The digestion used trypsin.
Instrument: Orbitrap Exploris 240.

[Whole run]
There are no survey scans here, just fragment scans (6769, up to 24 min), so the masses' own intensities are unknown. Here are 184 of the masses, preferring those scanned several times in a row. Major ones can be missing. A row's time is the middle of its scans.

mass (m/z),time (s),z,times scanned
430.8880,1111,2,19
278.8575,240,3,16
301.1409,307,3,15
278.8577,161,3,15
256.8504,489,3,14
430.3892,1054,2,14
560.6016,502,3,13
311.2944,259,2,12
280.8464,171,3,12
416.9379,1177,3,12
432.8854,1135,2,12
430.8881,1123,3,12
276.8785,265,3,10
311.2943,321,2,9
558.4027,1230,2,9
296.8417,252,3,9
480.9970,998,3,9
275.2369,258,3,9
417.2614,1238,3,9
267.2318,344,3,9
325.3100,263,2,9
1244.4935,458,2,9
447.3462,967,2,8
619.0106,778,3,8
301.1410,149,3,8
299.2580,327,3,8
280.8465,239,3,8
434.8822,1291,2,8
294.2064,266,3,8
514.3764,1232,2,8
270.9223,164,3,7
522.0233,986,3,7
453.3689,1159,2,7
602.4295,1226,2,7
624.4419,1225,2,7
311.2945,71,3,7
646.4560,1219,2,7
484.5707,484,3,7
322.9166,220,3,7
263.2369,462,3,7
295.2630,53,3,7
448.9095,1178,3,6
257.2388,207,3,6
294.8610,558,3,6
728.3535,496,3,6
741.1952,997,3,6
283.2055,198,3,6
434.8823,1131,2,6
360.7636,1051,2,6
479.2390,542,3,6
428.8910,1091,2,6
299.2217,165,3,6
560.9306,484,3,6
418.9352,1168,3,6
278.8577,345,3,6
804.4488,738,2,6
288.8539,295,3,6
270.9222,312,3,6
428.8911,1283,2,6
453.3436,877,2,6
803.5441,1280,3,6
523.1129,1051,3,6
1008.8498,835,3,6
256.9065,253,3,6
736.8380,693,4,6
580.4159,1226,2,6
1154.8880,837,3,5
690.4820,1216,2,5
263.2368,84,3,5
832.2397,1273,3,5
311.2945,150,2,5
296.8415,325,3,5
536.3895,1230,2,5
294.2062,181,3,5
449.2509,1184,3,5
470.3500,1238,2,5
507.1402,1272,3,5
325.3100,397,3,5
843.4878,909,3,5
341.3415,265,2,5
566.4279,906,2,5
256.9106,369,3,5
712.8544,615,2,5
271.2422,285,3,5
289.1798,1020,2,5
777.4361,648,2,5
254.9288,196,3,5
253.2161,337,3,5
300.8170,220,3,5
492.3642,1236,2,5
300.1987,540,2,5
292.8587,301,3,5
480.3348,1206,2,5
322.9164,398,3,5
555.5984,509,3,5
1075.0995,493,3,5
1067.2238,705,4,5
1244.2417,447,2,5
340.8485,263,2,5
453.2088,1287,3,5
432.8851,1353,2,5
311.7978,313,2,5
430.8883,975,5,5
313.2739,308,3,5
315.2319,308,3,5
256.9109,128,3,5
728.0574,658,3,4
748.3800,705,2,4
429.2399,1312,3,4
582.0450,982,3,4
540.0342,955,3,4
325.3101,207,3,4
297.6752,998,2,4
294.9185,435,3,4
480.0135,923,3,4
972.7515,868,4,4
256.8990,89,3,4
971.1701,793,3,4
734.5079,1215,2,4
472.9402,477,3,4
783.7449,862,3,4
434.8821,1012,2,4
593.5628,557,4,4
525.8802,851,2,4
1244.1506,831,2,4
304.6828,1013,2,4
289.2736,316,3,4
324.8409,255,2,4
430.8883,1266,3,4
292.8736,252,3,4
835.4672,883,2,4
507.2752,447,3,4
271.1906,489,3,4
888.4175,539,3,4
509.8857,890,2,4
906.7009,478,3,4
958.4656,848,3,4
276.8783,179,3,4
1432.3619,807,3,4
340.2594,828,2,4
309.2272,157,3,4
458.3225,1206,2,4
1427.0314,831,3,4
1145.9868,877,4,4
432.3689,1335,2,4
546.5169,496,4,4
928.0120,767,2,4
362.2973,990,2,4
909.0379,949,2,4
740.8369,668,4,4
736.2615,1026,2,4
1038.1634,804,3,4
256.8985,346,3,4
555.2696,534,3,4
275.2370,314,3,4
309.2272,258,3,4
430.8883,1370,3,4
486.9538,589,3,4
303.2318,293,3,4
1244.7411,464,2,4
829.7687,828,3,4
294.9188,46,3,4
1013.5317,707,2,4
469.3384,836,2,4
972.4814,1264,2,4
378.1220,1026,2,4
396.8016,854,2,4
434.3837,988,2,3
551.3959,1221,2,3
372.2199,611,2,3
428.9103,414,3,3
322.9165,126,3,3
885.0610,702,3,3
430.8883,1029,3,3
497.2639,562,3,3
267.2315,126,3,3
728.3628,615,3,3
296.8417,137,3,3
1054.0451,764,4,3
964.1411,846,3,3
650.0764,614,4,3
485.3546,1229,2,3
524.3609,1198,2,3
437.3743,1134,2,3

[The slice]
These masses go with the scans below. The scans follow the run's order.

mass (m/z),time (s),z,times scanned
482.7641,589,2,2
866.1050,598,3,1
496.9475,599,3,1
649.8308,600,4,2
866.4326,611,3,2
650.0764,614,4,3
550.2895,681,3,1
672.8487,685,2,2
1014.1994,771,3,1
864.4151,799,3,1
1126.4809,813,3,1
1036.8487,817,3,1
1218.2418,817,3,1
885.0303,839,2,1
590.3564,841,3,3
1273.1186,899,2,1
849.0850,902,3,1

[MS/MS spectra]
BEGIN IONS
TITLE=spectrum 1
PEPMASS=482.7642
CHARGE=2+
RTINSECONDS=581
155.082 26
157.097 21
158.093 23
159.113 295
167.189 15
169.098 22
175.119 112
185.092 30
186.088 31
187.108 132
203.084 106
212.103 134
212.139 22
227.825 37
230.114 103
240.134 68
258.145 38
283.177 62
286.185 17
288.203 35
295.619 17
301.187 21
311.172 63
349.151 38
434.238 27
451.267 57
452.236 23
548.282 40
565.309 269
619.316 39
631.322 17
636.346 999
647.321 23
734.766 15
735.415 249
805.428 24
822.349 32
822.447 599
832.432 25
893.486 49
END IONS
Labelled peaks:
175.119  y1
288.203  y2
451.267  y3
565.309  y4
636.346  y5
735.415  y6
822.447  y7
893.486  y8
230.114  b3
158.093  y1-NH3
434.238  y3-NH3
548.282  y4-NH3
619.316  y5-NH3
805.428  y7-NH3
212.103  b3-H2O
311.172  b4-H2O
159.113  int. SV-CO
169.098  int. SV-H2O
186.088  int. AN
187.108  int. SV
240.134  int. ASV-H2O
258.145  int. ASV
349.151  int. ANY
First choice: AASVANYLR - 0.99

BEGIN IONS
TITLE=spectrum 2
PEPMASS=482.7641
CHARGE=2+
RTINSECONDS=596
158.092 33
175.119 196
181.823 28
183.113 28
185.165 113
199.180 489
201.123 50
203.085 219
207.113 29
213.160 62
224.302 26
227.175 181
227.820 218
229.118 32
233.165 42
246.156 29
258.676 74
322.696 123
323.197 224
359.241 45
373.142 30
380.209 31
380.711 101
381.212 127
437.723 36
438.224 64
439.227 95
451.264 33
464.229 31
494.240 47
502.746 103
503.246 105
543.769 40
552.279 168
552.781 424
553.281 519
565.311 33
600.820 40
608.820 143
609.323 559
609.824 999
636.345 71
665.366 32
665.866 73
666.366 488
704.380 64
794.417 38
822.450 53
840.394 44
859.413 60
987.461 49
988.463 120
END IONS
Same precursor as scan 1 and at about the same time. The peaks in common include that scan's y1, y3, y4, y5 and y7.
Labelled peaks:
175.119  y1
451.264  y3
565.311  y4
636.345  y5
822.450  y7
158.092  y1-NH3
First choice: AASVANYLR - 0.90

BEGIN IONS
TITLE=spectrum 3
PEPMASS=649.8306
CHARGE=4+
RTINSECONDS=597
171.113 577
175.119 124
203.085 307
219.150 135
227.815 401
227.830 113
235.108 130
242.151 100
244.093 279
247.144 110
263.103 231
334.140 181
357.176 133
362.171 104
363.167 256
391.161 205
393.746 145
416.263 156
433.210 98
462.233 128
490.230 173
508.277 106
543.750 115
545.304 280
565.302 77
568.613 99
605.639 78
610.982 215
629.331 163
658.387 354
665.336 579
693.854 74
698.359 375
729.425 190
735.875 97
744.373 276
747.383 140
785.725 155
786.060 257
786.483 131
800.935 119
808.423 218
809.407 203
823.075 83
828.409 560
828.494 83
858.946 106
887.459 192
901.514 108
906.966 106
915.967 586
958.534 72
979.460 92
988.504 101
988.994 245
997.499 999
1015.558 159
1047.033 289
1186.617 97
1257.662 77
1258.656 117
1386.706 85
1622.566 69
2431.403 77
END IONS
Labelled peaks:
175.119  y1
416.263  y4
545.304  y5
658.387  y6
786.483  y7
393.746  y7^2+
901.514  y8
958.534  y9
1015.558  y10
508.277  y10^2+
565.302  y11^2+
1186.617  y12
1257.662  y13
629.331  y13^2+
1386.706  y14
693.854  y14^2+
744.373  y15^2+
808.423  y16^2+
858.946  y17^2+
887.459  y18^2+
915.967  y19^2+
610.982  y19^3+
997.499  y20^2+
665.336  y20^3+
1047.033  y21^2+
698.359  y21^3+
747.383  y22^3+
785.725  y23^3+
809.407  y24^3+
828.409  y25^3+
171.113  b2
242.151  b3
357.176  b4
906.966  y19-H2O^2+
988.504  y20-H2O^2+
988.994  y20-NH3^2+
219.150  int. FV-CO
235.108  int. DF-CO
244.093  int. GAD
247.144  int. FV
263.103  int. DF
334.140  int. ADF
362.171  int. DFV
391.161  int. GADF
433.210  int. ADFV
786.060  y23^3+ 13C
1258.656  y13 13C
First choice: LGADFVYGGTKTEAGNGGDKLEAVAR - 0.99

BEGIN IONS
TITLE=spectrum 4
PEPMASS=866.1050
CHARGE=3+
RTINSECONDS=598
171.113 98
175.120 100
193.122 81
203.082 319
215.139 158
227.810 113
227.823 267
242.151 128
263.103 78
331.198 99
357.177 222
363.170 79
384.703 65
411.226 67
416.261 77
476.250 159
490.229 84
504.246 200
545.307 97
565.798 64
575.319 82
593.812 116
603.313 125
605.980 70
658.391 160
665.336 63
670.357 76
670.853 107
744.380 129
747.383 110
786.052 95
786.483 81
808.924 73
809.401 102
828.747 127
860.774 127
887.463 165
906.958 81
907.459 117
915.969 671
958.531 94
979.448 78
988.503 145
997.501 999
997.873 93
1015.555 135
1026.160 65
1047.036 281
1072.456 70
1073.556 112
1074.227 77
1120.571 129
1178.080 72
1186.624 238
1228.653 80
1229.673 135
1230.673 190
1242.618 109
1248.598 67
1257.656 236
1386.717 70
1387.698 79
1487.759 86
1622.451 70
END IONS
Same neutral mass as scan 3, at another charge and at about the same time. Shared peaks include that scan's y12, y13, y15^2+, y18^2+, y19^2+, y20^2+, y21^2+ and y24^3+.
Labelled peaks:
175.120  y1
416.261  y4
545.307  y5
658.391  y6
786.483  y7
958.531  y9
1015.555  y10
1186.624  y12
593.812  y12^2+
1257.656  y13
1487.759  y15
744.380  y15^2+
887.463  y18^2+
915.969  y19^2+
997.501  y20^2+
1047.036  y21^2+
1120.571  y22^2+
1178.080  y23^2+
809.401  y24^3+
171.113  b2
242.151  b3
357.177  b4
504.246  b5
603.313  b6
906.958  y19-H2O^2+
907.459  y19-NH3^2+
988.503  y20-H2O^2+
476.250  a5
575.319  a6
263.103  int. DF
331.198  int. TKT
First choice: LGADFVYGGTKTEAGNGGDKLEAVAR - 0.99

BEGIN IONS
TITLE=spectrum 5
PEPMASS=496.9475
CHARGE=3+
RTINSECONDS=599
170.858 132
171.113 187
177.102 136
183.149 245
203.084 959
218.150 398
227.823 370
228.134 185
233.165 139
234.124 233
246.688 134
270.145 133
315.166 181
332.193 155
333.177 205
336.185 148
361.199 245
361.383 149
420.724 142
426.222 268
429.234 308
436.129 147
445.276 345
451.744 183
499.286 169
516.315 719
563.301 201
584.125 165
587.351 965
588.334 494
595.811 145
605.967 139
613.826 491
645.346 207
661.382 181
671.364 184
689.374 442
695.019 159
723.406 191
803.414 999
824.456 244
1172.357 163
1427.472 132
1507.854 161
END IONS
Labelled peaks:
218.150  y2
332.193  y3
445.276  y4
516.315  y5
587.351  y6
361.199  b3
689.374  b6
803.414  b7
451.744  b8^2+
315.166  y3-NH3
499.286  y5-NH3
671.364  b6-H2O
336.185  b6-H2O^2+
177.102  a2
661.382  a6
171.113  int. VA
228.134  int. IN
First choice: GFRINTNVAALNAK - 0.99

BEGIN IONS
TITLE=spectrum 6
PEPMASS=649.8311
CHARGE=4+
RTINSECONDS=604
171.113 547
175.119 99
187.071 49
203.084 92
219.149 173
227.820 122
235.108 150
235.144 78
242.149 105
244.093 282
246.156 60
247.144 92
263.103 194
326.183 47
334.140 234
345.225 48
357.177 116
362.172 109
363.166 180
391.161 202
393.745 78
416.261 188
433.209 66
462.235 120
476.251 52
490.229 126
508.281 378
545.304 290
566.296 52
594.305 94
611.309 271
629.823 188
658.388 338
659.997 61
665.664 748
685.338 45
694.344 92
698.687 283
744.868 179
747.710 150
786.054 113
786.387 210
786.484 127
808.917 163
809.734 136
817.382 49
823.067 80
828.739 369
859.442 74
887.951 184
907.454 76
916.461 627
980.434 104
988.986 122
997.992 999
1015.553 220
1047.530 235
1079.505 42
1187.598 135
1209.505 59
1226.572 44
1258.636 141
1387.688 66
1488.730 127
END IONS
The same precursor as scan 3 and at about the same time. Recurring here: scan 3's y1, y4, y5, y6, y7, y7^2+, y10 and y10^2+.
Labelled peaks:
175.119  y1
246.156  y2
345.225  y3
416.261  y4
545.304  y5
658.388  y6
786.484  y7
393.745  y7^2+
1015.553  y10
508.281  y10^2+
171.113  b2
242.149  b3
357.177  b4
685.338  y14-NH3^2+
907.454  y19-NH3^2+
988.986  y20-NH3^2+
244.093  int. GAD
334.140  int. ADF
362.172  int. DFV
391.161  int. GADF
433.209  int. ADFV
First choice: LGADFVYGGTKTEAGNGGDKLEAVAR - 0.90

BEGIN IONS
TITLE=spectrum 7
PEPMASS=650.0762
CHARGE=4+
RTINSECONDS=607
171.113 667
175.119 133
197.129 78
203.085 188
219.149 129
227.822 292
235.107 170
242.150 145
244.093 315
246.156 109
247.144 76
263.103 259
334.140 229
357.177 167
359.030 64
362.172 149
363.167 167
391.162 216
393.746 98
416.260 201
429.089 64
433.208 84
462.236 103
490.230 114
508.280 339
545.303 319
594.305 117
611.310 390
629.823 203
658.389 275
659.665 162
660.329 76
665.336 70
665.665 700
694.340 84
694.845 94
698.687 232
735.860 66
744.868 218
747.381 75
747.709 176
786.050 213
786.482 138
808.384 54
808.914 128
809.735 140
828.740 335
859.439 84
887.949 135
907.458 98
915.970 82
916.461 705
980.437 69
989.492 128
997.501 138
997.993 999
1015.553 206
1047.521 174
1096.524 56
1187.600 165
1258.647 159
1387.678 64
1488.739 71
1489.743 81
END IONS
Compared with scan 6, this peptide measures about 0.98 Da heavier. Shared peaks include scan 6's y2, y4, y5, y6, y7, y7^2+, y10 and y10^2+.
Labelled peaks:
175.119  y1
246.156  y2
416.260  y4
545.303  y5
658.389  y6
786.482  y7
393.746  y7^2+
1015.553  y10
508.280  y10^2+
1187.600  y12
594.305  y12^2+
1258.647  y13
629.823  y13^2+
1387.678  y14
694.340  y14^2+
1488.739  y15
744.868  y15^2+
808.914  y16^2+
859.439  y17^2+
887.949  y18^2+
916.461  y19^2+
611.310  y19^3+
997.993  y20^2+
665.665  y20^3+
1047.521  y21^2+
698.687  y21^3+
747.709  y22^3+
786.050  y23^3+
809.735  y24^3+
828.740  y25^3+
171.113  b2
242.150  b3
357.177  b4
735.860  y15-H2O^2+
907.458  y19-H2O^2+
219.149  int. FV-CO
235.107  int. DF-CO
244.093  int. GAD
247.144  int. FV
263.103  int. DF
334.140  int. ADF
362.172  int. DFV
391.162  int. GADF
433.208  int. ADFV
694.845  y14^2+ 13C
1489.743  y15 13C
First choice: LGADFVYGGTKTEAGN(+0.98)GGDKLEAVAR - 0.98

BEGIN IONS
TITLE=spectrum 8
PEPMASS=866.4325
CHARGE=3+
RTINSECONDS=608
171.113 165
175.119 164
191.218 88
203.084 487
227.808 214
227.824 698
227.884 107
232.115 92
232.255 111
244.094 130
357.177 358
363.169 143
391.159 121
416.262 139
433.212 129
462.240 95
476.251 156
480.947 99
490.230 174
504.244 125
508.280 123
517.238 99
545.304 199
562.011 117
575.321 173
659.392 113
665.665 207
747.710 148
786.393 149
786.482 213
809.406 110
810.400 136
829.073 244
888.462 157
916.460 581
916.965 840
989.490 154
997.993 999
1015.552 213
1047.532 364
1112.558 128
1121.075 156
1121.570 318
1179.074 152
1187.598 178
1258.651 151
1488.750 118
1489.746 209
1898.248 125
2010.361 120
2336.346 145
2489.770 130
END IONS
Same neutral mass as scan 7, in a different charge state and at about the same time. The peaks in common include scan 7's y5, y7, y10, y10^2+, y12, y19^2+, y20^2+ and y21^2+.
Labelled peaks:
175.119  y1
416.262  y4
545.304  y5
786.482  y7
1015.552  y10
508.280  y10^2+
1187.598  y12
916.460  y19^2+
997.993  y20^2+
1047.532  y21^2+
171.113  b2
357.177  b4
504.244  b5
476.251  a5
244.094  int. GAD
391.159  int. GADF
916.965  y19^2+ 13C
First choice: LGADFVYGGTKTEAGN(+0.98)GGDKLEAVAR - 0.98

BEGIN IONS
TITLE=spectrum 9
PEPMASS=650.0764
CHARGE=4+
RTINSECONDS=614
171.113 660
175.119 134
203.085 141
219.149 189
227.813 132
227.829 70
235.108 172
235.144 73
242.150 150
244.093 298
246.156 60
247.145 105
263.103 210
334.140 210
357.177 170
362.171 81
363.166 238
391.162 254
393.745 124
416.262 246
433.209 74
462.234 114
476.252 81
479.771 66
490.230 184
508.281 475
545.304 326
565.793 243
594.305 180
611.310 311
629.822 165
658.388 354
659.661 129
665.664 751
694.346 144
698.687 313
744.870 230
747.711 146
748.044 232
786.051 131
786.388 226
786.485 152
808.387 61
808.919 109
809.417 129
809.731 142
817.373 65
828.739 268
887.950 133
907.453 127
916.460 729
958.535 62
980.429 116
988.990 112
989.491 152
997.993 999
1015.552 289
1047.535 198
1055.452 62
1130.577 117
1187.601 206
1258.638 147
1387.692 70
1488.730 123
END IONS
The same precursor as scan 7 and at about the same time. The peaks in common include scan 7's y20^2+, y20^3+, y21^2+, y21^3+, y22^3+, y23^3+, y24^3+ and y25^3+.
Labelled peaks:
175.119  y1
246.156  y2
416.262  y4
545.304  y5
658.388  y6
786.485  y7
393.745  y7^2+
958.535  y9
479.771  y9^2+
1015.552  y10
508.281  y10^2+
1130.577  y11
565.793  y11^2+
1187.601  y12
594.305  y12^2+
1258.638  y13
629.822  y13^2+
1387.692  y14
694.346  y14^2+
1488.730  y15
744.870  y15^2+
808.919  y16^2+
887.950  y18^2+
916.460  y19^2+
611.310  y19^3+
997.993  y20^2+
665.664  y20^3+
1047.535  y21^2+
698.687  y21^3+
747.711  y22^3+
786.051  y23^3+
809.731  y24^3+
828.739  y25^3+
171.113  b2
242.150  b3
357.177  b4
907.453  y19-H2O^2+
988.990  y20-H2O^2+
219.149  int. FV-CO
235.108  int. DF-CO
244.093  int. GAD
247.145  int. FV
263.103  int. DF
334.140  int. ADF
362.171  int. DFV
391.162  int. GADF
433.209  int. ADFV
748.044  y22^3+ 13C
786.388  y23^3+ 13C
809.417  y16^2+ 13C
989.491  y20-H2O^2+ 13C
First choice: LGADFVYGGTKTEAGN(+0.98)GGDKLEAVAR - 0.99

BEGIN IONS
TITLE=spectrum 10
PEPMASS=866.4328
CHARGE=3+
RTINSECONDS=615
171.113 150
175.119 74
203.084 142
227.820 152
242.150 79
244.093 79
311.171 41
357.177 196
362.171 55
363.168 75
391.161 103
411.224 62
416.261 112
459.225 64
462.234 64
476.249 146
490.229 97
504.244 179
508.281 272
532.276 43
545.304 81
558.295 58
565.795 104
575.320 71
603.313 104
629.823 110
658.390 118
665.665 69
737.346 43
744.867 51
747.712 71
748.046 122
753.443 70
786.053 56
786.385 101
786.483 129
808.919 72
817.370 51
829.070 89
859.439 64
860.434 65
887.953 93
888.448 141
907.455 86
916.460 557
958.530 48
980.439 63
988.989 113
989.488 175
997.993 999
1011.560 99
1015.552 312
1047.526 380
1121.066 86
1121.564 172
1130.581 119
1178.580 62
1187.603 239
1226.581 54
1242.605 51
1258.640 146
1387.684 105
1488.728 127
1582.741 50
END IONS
Same neutral mass as scan 9, at another charge and at about the same time. Shared peaks include scan 9's y15, y15^2+, y16^2+, y18^2+, y19^2+, y20^2+, y21^2+ and y23^3+.
Labelled peaks:
175.119  y1
416.261  y4
545.304  y5
658.390  y6
786.483  y7
958.530  y9
1015.552  y10
508.281  y10^2+
1130.581  y11
565.795  y11^2+
1187.603  y12
1258.640  y13
629.823  y13^2+
1387.684  y14
1488.728  y15
744.867  y15^2+
808.919  y16^2+
859.439  y17^2+
887.953  y18^2+
916.460  y19^2+
997.993  y20^2+
1047.526  y21^2+
1121.066  y22^2+
1178.580  y23^2+
786.053  y23^3+
1242.605  y25^2+
171.113  b2
242.150  b3
357.177  b4
504.244  b5
603.313  b6
1582.741  b16
907.455  y19-H2O^2+
988.989  y20-H2O^2+
989.488  y20-NH3^2+
476.249  a5
575.320  a6
860.434  p-H2O^3+
244.093  int. GAD
362.171  int. DFV
391.161  int. GADF
786.385  y23^3+ 13C
888.448  y18^2+ 13C
1121.564  y22^2+ 13C
First choice: LGADFVYGGTKTEAGN(+0.98)GGDKLEAVAR - 0.99

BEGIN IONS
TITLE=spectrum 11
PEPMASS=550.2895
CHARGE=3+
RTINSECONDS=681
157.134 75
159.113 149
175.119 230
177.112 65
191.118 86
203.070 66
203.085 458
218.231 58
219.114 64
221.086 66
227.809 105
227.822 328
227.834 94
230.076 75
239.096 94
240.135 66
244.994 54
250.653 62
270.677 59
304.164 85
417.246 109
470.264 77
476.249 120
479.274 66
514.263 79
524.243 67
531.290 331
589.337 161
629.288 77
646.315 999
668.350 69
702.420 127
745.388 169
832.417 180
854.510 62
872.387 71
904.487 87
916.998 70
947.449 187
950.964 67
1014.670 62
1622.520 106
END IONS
Labelled peaks:
175.119  y1
304.164  y2
417.246  y3
531.290  y4
646.315  y5
745.388  y6
832.417  y7
947.449  y8
219.114  b2
476.249  b4
589.337  b5
702.420  b6
904.487  b8
514.263  y4-NH3
629.288  y5-NH3
191.118  a2
230.076  int. DN
First choice: FAKELLDSVDNLER - 0.99

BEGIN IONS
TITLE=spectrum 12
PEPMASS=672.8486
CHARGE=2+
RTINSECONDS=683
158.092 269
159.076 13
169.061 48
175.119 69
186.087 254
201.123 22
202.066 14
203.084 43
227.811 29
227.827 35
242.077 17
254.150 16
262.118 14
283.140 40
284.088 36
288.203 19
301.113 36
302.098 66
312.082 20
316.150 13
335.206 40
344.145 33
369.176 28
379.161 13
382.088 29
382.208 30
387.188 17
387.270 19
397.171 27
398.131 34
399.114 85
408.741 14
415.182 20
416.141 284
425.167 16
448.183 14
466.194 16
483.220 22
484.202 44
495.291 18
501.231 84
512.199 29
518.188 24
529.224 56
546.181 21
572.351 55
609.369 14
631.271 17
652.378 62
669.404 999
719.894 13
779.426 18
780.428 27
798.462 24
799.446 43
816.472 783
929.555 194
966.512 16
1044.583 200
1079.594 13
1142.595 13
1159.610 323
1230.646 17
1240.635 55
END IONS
Labelled peaks:
175.119  y1
288.203  y2
387.270  y3
572.351  y5
669.404  y6
335.206  y6^2+
816.472  y7
408.741  y7^2+
929.555  y8
1044.583  y9
1159.610  y10
1230.646  y11
186.087  b2
301.113  b3
416.141  b4
529.224  b5
652.378  y6-NH3
799.446  y7-NH3
169.061  b2-NH3
284.088  b3-NH3
398.131  b4-H2O
399.114  b4-NH3
512.199  b5-NH3
158.092  a2
501.231  a5
283.140  int. PGQ
302.098  int. ADD
344.145  int. DDI
382.208  int. PGQV
415.182  int. ADDI
495.291  int. PGQVL
First choice: NADDIFPGQVLR - 0.99

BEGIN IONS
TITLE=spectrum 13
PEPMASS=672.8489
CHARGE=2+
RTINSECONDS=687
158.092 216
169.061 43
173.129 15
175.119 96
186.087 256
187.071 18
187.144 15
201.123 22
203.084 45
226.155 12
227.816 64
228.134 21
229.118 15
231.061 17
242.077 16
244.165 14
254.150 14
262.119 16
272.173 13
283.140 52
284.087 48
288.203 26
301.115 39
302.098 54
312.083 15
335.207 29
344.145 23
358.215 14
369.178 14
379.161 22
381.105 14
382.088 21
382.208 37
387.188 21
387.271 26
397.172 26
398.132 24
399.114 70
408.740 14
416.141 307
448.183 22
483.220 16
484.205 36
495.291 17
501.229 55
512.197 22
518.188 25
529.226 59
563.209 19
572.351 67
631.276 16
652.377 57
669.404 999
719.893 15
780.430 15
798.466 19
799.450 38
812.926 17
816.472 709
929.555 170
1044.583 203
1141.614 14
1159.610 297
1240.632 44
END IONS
Same precursor as scan 12 and at about the same time. Shared peaks include scan 12's y5, y6, y6^2+, y7, y7^2+, y8, y9 and y10.
Labelled peaks:
175.119  y1
288.203  y2
387.271  y3
572.351  y5
669.404  y6
335.207  y6^2+
816.472  y7
408.740  y7^2+
929.555  y8
1044.583  y9
1159.610  y10
186.087  b2
301.115  b3
416.141  b4
529.226  b5
652.377  y6-NH3
799.450  y7-NH3
169.061  b2-NH3
284.087  b3-NH3
398.132  b4-H2O
399.114  b4-NH3
512.197  b5-NH3
158.092  a2
501.229  a5
187.071  int. AD
201.123  int. DI-CO
228.134  int. QV
229.118  int. DI
231.061  int. DD
283.140  int. PGQ
302.098  int. ADD
344.145  int. DDI
358.215  int. IFP
382.208  int. PGQV
495.291  int. PGQVL
First choice: NADDIFPGQVLR - 0.99

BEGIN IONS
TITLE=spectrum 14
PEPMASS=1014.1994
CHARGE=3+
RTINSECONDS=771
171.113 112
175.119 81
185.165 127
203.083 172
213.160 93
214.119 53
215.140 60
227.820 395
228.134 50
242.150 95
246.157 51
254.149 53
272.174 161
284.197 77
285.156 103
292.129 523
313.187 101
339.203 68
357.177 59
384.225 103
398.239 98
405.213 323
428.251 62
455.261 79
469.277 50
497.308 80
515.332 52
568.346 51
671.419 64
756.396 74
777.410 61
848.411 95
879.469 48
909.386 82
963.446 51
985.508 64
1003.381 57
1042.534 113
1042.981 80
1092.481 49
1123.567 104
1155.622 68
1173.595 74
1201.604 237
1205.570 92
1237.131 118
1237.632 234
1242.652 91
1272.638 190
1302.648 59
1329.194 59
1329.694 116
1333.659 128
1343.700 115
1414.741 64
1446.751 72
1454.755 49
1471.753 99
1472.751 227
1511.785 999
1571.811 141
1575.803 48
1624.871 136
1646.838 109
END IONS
Labelled peaks:
175.119  y1
246.157  y2
848.411  y8
963.446  y9
1092.481  y10
1205.570  y11
1333.659  y12
1446.751  y13
1575.803  y14
1646.838  y15
1123.567  y21^2+
1201.604  y23^2+
1237.131  y24^2+
1272.638  y25^2+
1329.194  y26^2+
171.113  b2
242.150  b3
313.187  b4
384.225  b5
497.308  b6
568.346  b7
214.119  int. AAA
228.134  int. AGV
285.156  int. AAAA
1237.632  y24^2+ 13C
1329.694  y26^2+ 13C
First choice: VAAAALAAGVTDAAQIAELKLEDGSTVEEAR - 0.99

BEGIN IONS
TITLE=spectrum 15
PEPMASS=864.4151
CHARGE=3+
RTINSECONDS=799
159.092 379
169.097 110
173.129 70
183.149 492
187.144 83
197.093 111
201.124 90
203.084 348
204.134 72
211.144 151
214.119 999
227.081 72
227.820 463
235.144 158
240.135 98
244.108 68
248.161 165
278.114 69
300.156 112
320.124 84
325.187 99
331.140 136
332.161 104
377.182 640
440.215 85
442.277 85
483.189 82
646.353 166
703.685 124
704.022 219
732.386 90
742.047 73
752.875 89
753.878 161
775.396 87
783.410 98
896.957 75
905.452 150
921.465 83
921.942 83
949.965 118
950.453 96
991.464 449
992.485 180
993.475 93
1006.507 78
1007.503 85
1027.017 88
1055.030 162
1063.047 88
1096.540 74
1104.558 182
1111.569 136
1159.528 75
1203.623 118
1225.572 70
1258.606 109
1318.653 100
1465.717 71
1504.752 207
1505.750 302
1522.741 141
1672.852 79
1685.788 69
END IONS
Labelled peaks:
204.134  y2
646.353  y7
775.396  y8
991.464  y10
1104.558  y11
1203.623  y12
1318.653  y13
1465.717  y14
1522.741  y15
244.108  b2
331.140  b3
752.875  y15-H2O^2+
300.156  int. DAL
320.124  int. GFD
483.189  int. YGFD
159.092  imm W
First choice: WGSLYDALYGFDVISEEGGAEKGK - 0.99

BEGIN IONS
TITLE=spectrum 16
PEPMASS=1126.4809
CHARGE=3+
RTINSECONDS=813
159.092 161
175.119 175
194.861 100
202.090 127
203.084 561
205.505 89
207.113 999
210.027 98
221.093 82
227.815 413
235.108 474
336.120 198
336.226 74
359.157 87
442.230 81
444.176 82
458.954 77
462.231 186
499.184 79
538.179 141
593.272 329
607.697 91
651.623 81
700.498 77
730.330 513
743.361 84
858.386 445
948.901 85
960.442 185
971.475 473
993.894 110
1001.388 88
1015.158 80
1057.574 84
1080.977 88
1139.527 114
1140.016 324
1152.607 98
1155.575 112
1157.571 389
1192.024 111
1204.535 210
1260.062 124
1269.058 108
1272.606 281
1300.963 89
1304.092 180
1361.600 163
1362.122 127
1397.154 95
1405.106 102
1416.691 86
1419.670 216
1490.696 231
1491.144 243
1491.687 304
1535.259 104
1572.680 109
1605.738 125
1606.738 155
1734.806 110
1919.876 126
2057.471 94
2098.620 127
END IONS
Labelled peaks:
175.119  y1
462.231  y4
593.272  y5
730.330  y6
858.386  y7
971.475  y8
1157.571  y10
1272.606  y11
1419.670  y12
1490.696  y13
1605.738  y14
1919.876  y16
960.442  y16^2+
1139.527  y19^2+
235.108  b2
207.113  a2
221.093  int. YG
336.120  int. YGD
359.157  int. QET
444.176  int. DAQE
499.184  int. YYGD
159.092  imm W
1491.687  y13 13C
1606.738  y14 13C
First choice: AYYGDSDAQETQEWQDAFDSVLQHMGTER - 0.99

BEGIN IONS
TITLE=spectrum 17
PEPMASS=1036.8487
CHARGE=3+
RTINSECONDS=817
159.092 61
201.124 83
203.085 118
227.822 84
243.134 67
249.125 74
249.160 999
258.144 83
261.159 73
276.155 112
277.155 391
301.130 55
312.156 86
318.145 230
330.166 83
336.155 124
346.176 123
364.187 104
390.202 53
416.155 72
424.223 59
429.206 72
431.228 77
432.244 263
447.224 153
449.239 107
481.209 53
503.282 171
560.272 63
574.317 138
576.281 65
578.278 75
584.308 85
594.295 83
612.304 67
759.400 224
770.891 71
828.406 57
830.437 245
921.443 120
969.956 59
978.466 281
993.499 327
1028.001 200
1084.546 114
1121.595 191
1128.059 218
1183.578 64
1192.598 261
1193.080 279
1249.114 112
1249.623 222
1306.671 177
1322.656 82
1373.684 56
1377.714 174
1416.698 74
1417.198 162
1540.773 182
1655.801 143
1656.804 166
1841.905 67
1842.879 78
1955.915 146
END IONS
Labelled peaks:
276.155  y2
432.244  y4
503.282  y5
574.317  y6
759.400  y8
830.437  y9
993.499  y10
1121.595  y11
1306.671  y13
1377.714  y14
1540.773  y15
770.891  y15^2+
1655.801  y16
828.406  y16^2+
921.443  y17^2+
1955.915  y18
978.466  y18^2+
1028.001  y19^2+
1084.546  y20^2+
1128.059  y21^2+
1249.114  y23^2+
1322.656  y24^2+
1416.698  y26^2+
277.155  b2
364.187  b3
612.304  b5
1417.198  b26^2+
258.144  y2-H2O
969.956  y18-NH3^2+
1183.578  y22-H2O^2+
346.176  b3-H2O
447.224  b4-H2O
594.295  b5-H2O
249.160  a2
584.308  a5
201.124  int. IS
243.134  int. LE
249.125  int. TF
261.159  int. FL
301.130  int. NW
312.156  int. LES-H2O
318.145  int. STF-H2O
330.166  int. LES
336.155  int. STF
390.202  int. FLE
416.155  int. NWD
449.239  int. ISTF
159.092  imm W
1249.623  y23^2+ 13C
1656.804  y16 13C
First choice: YISTFLESLVNWDYANAKYAGQAAGVEK - 0.99

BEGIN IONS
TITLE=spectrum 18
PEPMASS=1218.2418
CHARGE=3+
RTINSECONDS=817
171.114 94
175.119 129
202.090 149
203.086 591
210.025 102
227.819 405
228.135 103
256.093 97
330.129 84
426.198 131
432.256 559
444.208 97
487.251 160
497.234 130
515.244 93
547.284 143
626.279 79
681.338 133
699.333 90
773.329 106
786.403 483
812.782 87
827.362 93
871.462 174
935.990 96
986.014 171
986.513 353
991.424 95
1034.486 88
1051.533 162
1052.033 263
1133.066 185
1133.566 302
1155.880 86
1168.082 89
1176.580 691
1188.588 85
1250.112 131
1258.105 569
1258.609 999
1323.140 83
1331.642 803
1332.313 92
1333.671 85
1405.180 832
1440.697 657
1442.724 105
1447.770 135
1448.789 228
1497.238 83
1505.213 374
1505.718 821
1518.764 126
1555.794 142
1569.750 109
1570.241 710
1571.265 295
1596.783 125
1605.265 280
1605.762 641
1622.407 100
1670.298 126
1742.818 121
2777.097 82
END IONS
Labelled peaks:
175.119  y1
432.256  y4
547.284  y5
681.338  y12^2+
786.403  y14^2+
871.462  y16^2+
986.014  y18^2+
1051.533  y19^2+
1133.066  y20^2+
1176.580  y21^2+
1258.105  y22^2+
1331.642  y23^2+
1405.180  y24^2+
1440.697  y25^2+
1505.213  y26^2+
1569.750  y27^2+
1605.265  y28^2+
171.114  b2
228.135  b3
444.208  b5
515.244  b6
773.329  b8
991.424  b10
1168.082  y21-NH3^2+
1323.140  y23-NH3^2+
426.198  b5-H2O
497.234  b6-H2O
626.279  b7-H2O
487.251  a6
330.129  int. EAE
986.513  y18^2+ 13C
1052.033  y19^2+ 13C
1133.566  y20^2+ 13C
1258.609  y22^2+ 13C
1505.718  y26^2+ 13C
1605.762  y28^2+ 13C
First choice: GLGSEAEEAFFYSYMTQGLPIGERETIEDVASR - 0.99

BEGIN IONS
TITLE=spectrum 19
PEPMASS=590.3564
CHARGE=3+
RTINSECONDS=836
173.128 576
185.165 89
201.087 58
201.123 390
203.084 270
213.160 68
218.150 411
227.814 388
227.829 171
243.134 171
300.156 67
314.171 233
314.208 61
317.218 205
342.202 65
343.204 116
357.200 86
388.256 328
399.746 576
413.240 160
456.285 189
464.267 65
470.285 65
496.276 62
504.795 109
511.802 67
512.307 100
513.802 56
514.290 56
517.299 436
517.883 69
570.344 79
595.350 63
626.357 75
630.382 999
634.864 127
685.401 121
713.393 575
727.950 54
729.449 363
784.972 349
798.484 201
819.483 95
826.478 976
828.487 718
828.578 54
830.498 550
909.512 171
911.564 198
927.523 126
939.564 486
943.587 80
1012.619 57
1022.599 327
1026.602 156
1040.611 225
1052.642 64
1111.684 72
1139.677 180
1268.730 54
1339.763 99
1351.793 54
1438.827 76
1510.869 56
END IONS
Labelled peaks:
218.150  y2
317.218  y3
388.256  y4
517.299  y5
630.382  y6
729.449  y7
830.498  y8
943.587  y9
727.950  y13^2+
784.972  y14^2+
828.487  y15^2+
201.123  b2
713.393  b6
357.200  b6^2+
826.478  b7
939.564  b8
470.285  b8^2+
1040.611  b9
1139.677  b10
570.344  b10^2+
819.483  y15-H2O^2+
1022.599  b9-H2O
511.802  b9-H2O^2+
173.128  a2
685.401  a6
798.484  a7
911.564  a8
1012.619  a9
1111.684  a10
185.165  int. VL-CO
201.087  int. EA
213.160  int. VL
243.134  int. EL
300.156  int. EAV
314.171  int. LEA
314.208  int. ITV
342.202  int. VLE
413.240  int. VLEA
First choice: ISNIRELITVLEAVAK - 0.99

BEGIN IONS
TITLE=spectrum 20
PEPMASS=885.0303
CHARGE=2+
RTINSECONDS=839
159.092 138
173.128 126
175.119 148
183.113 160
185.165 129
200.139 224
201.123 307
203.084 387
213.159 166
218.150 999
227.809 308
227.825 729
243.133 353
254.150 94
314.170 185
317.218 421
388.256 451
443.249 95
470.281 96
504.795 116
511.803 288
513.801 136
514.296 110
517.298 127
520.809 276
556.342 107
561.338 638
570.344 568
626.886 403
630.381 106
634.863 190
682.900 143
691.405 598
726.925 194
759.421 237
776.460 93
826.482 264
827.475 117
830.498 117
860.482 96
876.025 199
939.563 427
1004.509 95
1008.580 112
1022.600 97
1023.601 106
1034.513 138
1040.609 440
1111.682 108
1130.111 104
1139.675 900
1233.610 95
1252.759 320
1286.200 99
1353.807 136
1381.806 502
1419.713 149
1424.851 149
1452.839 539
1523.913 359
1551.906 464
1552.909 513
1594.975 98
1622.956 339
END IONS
The same neutral mass as scan 19, in a different charge state and at about the same time. Shared peaks include that scan's b10, b10^2+, y2, y3, y4, y5, y6 and y8.
Labelled peaks:
218.150  y2
317.218  y3
388.256  y4
517.298  y5
630.381  y6
830.498  y8
201.123  b2
826.482  b7
939.563  b8
470.281  b8^2+
1040.609  b9
520.809  b9^2+
1139.675  b10
570.344  b10^2+
1252.759  b11
626.886  b11^2+
1381.806  b12
691.405  b12^2+
1452.839  b13
726.925  b13^2+
1551.906  b14
776.460  b14^2+
1622.956  b15
200.139  y2-H2O
183.113  b2-H2O
1022.600  b9-H2O
511.803  b9-H2O^2+
561.338  b10-H2O^2+
682.900  b12-NH3^2+
173.128  a2
1111.682  a10
1353.807  a12
1424.851  a13
1523.913  a14
876.025  p-H2O^2+
185.165  int. VL-CO
213.159  int. VL
243.133  int. EL
314.170  int. LEA
443.249  int. TVLE
1023.601  b9-H2O 13C
1552.909  b14 13C
First choice: ISNIRELITVLEAVAK - 0.99

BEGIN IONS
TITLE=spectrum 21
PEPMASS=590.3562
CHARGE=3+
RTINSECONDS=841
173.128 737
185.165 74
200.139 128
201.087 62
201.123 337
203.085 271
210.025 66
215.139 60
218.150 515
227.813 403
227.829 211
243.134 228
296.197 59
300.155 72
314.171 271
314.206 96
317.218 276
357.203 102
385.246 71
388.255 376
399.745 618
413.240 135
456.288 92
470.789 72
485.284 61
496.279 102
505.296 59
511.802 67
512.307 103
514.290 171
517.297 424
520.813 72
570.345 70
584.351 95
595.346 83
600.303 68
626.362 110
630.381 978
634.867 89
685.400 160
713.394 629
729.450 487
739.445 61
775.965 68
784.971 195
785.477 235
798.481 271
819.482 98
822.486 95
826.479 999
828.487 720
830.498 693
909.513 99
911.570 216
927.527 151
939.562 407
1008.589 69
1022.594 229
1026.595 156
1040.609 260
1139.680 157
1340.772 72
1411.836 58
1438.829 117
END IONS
Same precursor as scan 19 and at about the same time. Shared peaks include scan 19's y3, y4, y5, y6, y7, y8, y14^2+ and y15^2+.
Labelled peaks:
218.150  y2
317.218  y3
388.255  y4
517.297  y5
630.381  y6
729.450  y7
830.498  y8
784.971  y14^2+
828.487  y15^2+
201.123  b2
584.351  b5
713.394  b6
357.203  b6^2+
826.479  b7
939.562  b8
1040.609  b9
520.813  b9^2+
1139.680  b10
570.345  b10^2+
200.139  y2-H2O
775.965  y14-H2O^2+
819.482  y15-H2O^2+
1022.594  b9-H2O
511.802  b9-H2O^2+
173.128  a2
685.400  a6
798.481  a7
911.570  a8
201.087  int. EA
215.139  int. IT
243.134  int. EL
296.197  int. ITV-H2O
300.155  int. EAV
314.171  int. LEA
314.206  int. ITV
413.240  int. VLEA
785.477  y14^2+ 13C
First choice: ISNIRELITVLEAVAK - 0.99

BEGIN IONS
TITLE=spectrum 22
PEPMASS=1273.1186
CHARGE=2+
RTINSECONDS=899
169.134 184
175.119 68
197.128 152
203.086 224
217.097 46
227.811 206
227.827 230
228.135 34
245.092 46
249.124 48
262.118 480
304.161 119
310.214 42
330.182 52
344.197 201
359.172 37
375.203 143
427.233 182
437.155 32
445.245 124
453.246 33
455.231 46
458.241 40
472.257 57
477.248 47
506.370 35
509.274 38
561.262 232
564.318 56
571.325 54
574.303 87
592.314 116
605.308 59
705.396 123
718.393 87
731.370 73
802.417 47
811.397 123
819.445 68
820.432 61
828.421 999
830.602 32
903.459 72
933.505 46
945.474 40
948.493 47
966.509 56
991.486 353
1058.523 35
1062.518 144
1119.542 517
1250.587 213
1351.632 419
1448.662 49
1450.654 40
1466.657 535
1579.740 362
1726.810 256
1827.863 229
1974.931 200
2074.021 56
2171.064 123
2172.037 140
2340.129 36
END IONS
Labelled peaks:
175.119  y1
304.161  y2
561.262  y5
731.370  y7
828.421  y8
991.486  y9
1062.518  y10
1119.542  y11
1250.587  y12
1351.632  y13
1466.657  y14
1579.740  y15
1726.810  y16
1827.863  y17
1974.931  y18
2171.064  y20
262.118  b2
375.203  b3
472.257  b4
571.325  b5
718.393  b6
819.445  b7
966.509  b8
811.397  y8-NH3
1448.662  y14-H2O
245.092  b2-NH3
455.231  b4-NH3
802.417  b7-NH3
948.493  b8-H2O
169.134  int. PV-CO
197.128  int. PV
228.135  int. NL
249.124  int. FT
310.214  int. LPV
344.197  int. PVF
445.245  int. PVFT
509.274  int. FTFI
592.314  int. PVFTF
705.396  int. PVFTFI
First choice: FNLPVFTFIDTMGAYPGIGAEER - 0.99

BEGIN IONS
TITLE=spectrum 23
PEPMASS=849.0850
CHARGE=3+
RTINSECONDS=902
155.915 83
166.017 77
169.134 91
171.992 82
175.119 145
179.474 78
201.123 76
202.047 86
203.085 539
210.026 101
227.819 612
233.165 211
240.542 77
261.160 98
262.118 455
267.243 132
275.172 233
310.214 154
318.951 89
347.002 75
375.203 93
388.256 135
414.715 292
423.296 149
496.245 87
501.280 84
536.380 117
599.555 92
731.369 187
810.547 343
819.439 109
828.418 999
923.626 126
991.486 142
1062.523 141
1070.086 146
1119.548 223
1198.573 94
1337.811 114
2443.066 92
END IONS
The same neutral mass as scan 22, in a different charge state and at about the same time. The peaks in common include that scan's b3, b7, y1, y7, y8, y9, y10 and y11.
Labelled peaks:
175.119  y1
731.369  y7
828.418  y8
414.715  y8^2+
991.486  y9
496.245  y9^2+
1062.523  y10
1119.548  y11
262.118  b2
375.203  b3
819.439  b7
310.214  int. LPV
First choice: FNLPVFTFIDTMGAYPGIGAEER - 0.90

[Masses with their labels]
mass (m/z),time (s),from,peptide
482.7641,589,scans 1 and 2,AASVANYLR
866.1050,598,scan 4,LGADFVYGGTKTEAGNGGDKLEAVAR
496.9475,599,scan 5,GFRINTNVAALNAK
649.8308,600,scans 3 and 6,LGADFVYGGTKTEAGNGGDKLEAVAR
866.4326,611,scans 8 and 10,LGADFVYGGTKTEAGN(+0.98)GGDKLEAVAR
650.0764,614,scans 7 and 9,LGADFVYGGTKTEAGN(+0.98)GGDKLEAVAR
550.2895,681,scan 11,FAKELLDSVDNLER
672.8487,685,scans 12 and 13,NADDIFPGQVLR
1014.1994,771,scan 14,VAAAALAAGVTDAAQIAELKLEDGSTVEEAR
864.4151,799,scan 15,WGSLYDALYGFDVISEEGGAEKGK
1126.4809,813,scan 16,AYYGDSDAQETQEWQDAFDSVLQHMGTER
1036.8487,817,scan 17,YISTFLESLVNWDYANAKYAGQAAGVEK
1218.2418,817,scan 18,GLGSEAEEAFFYSYMTQGLPIGERETIEDVASR
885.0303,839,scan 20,ISNIRELITVLEAVAK
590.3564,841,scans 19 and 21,ISNIRELITVLEAVAK
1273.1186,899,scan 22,FNLPVFTFIDTMGAYPGIGAEER
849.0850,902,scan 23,FNLPVFTFIDTMGAYPGIGAEER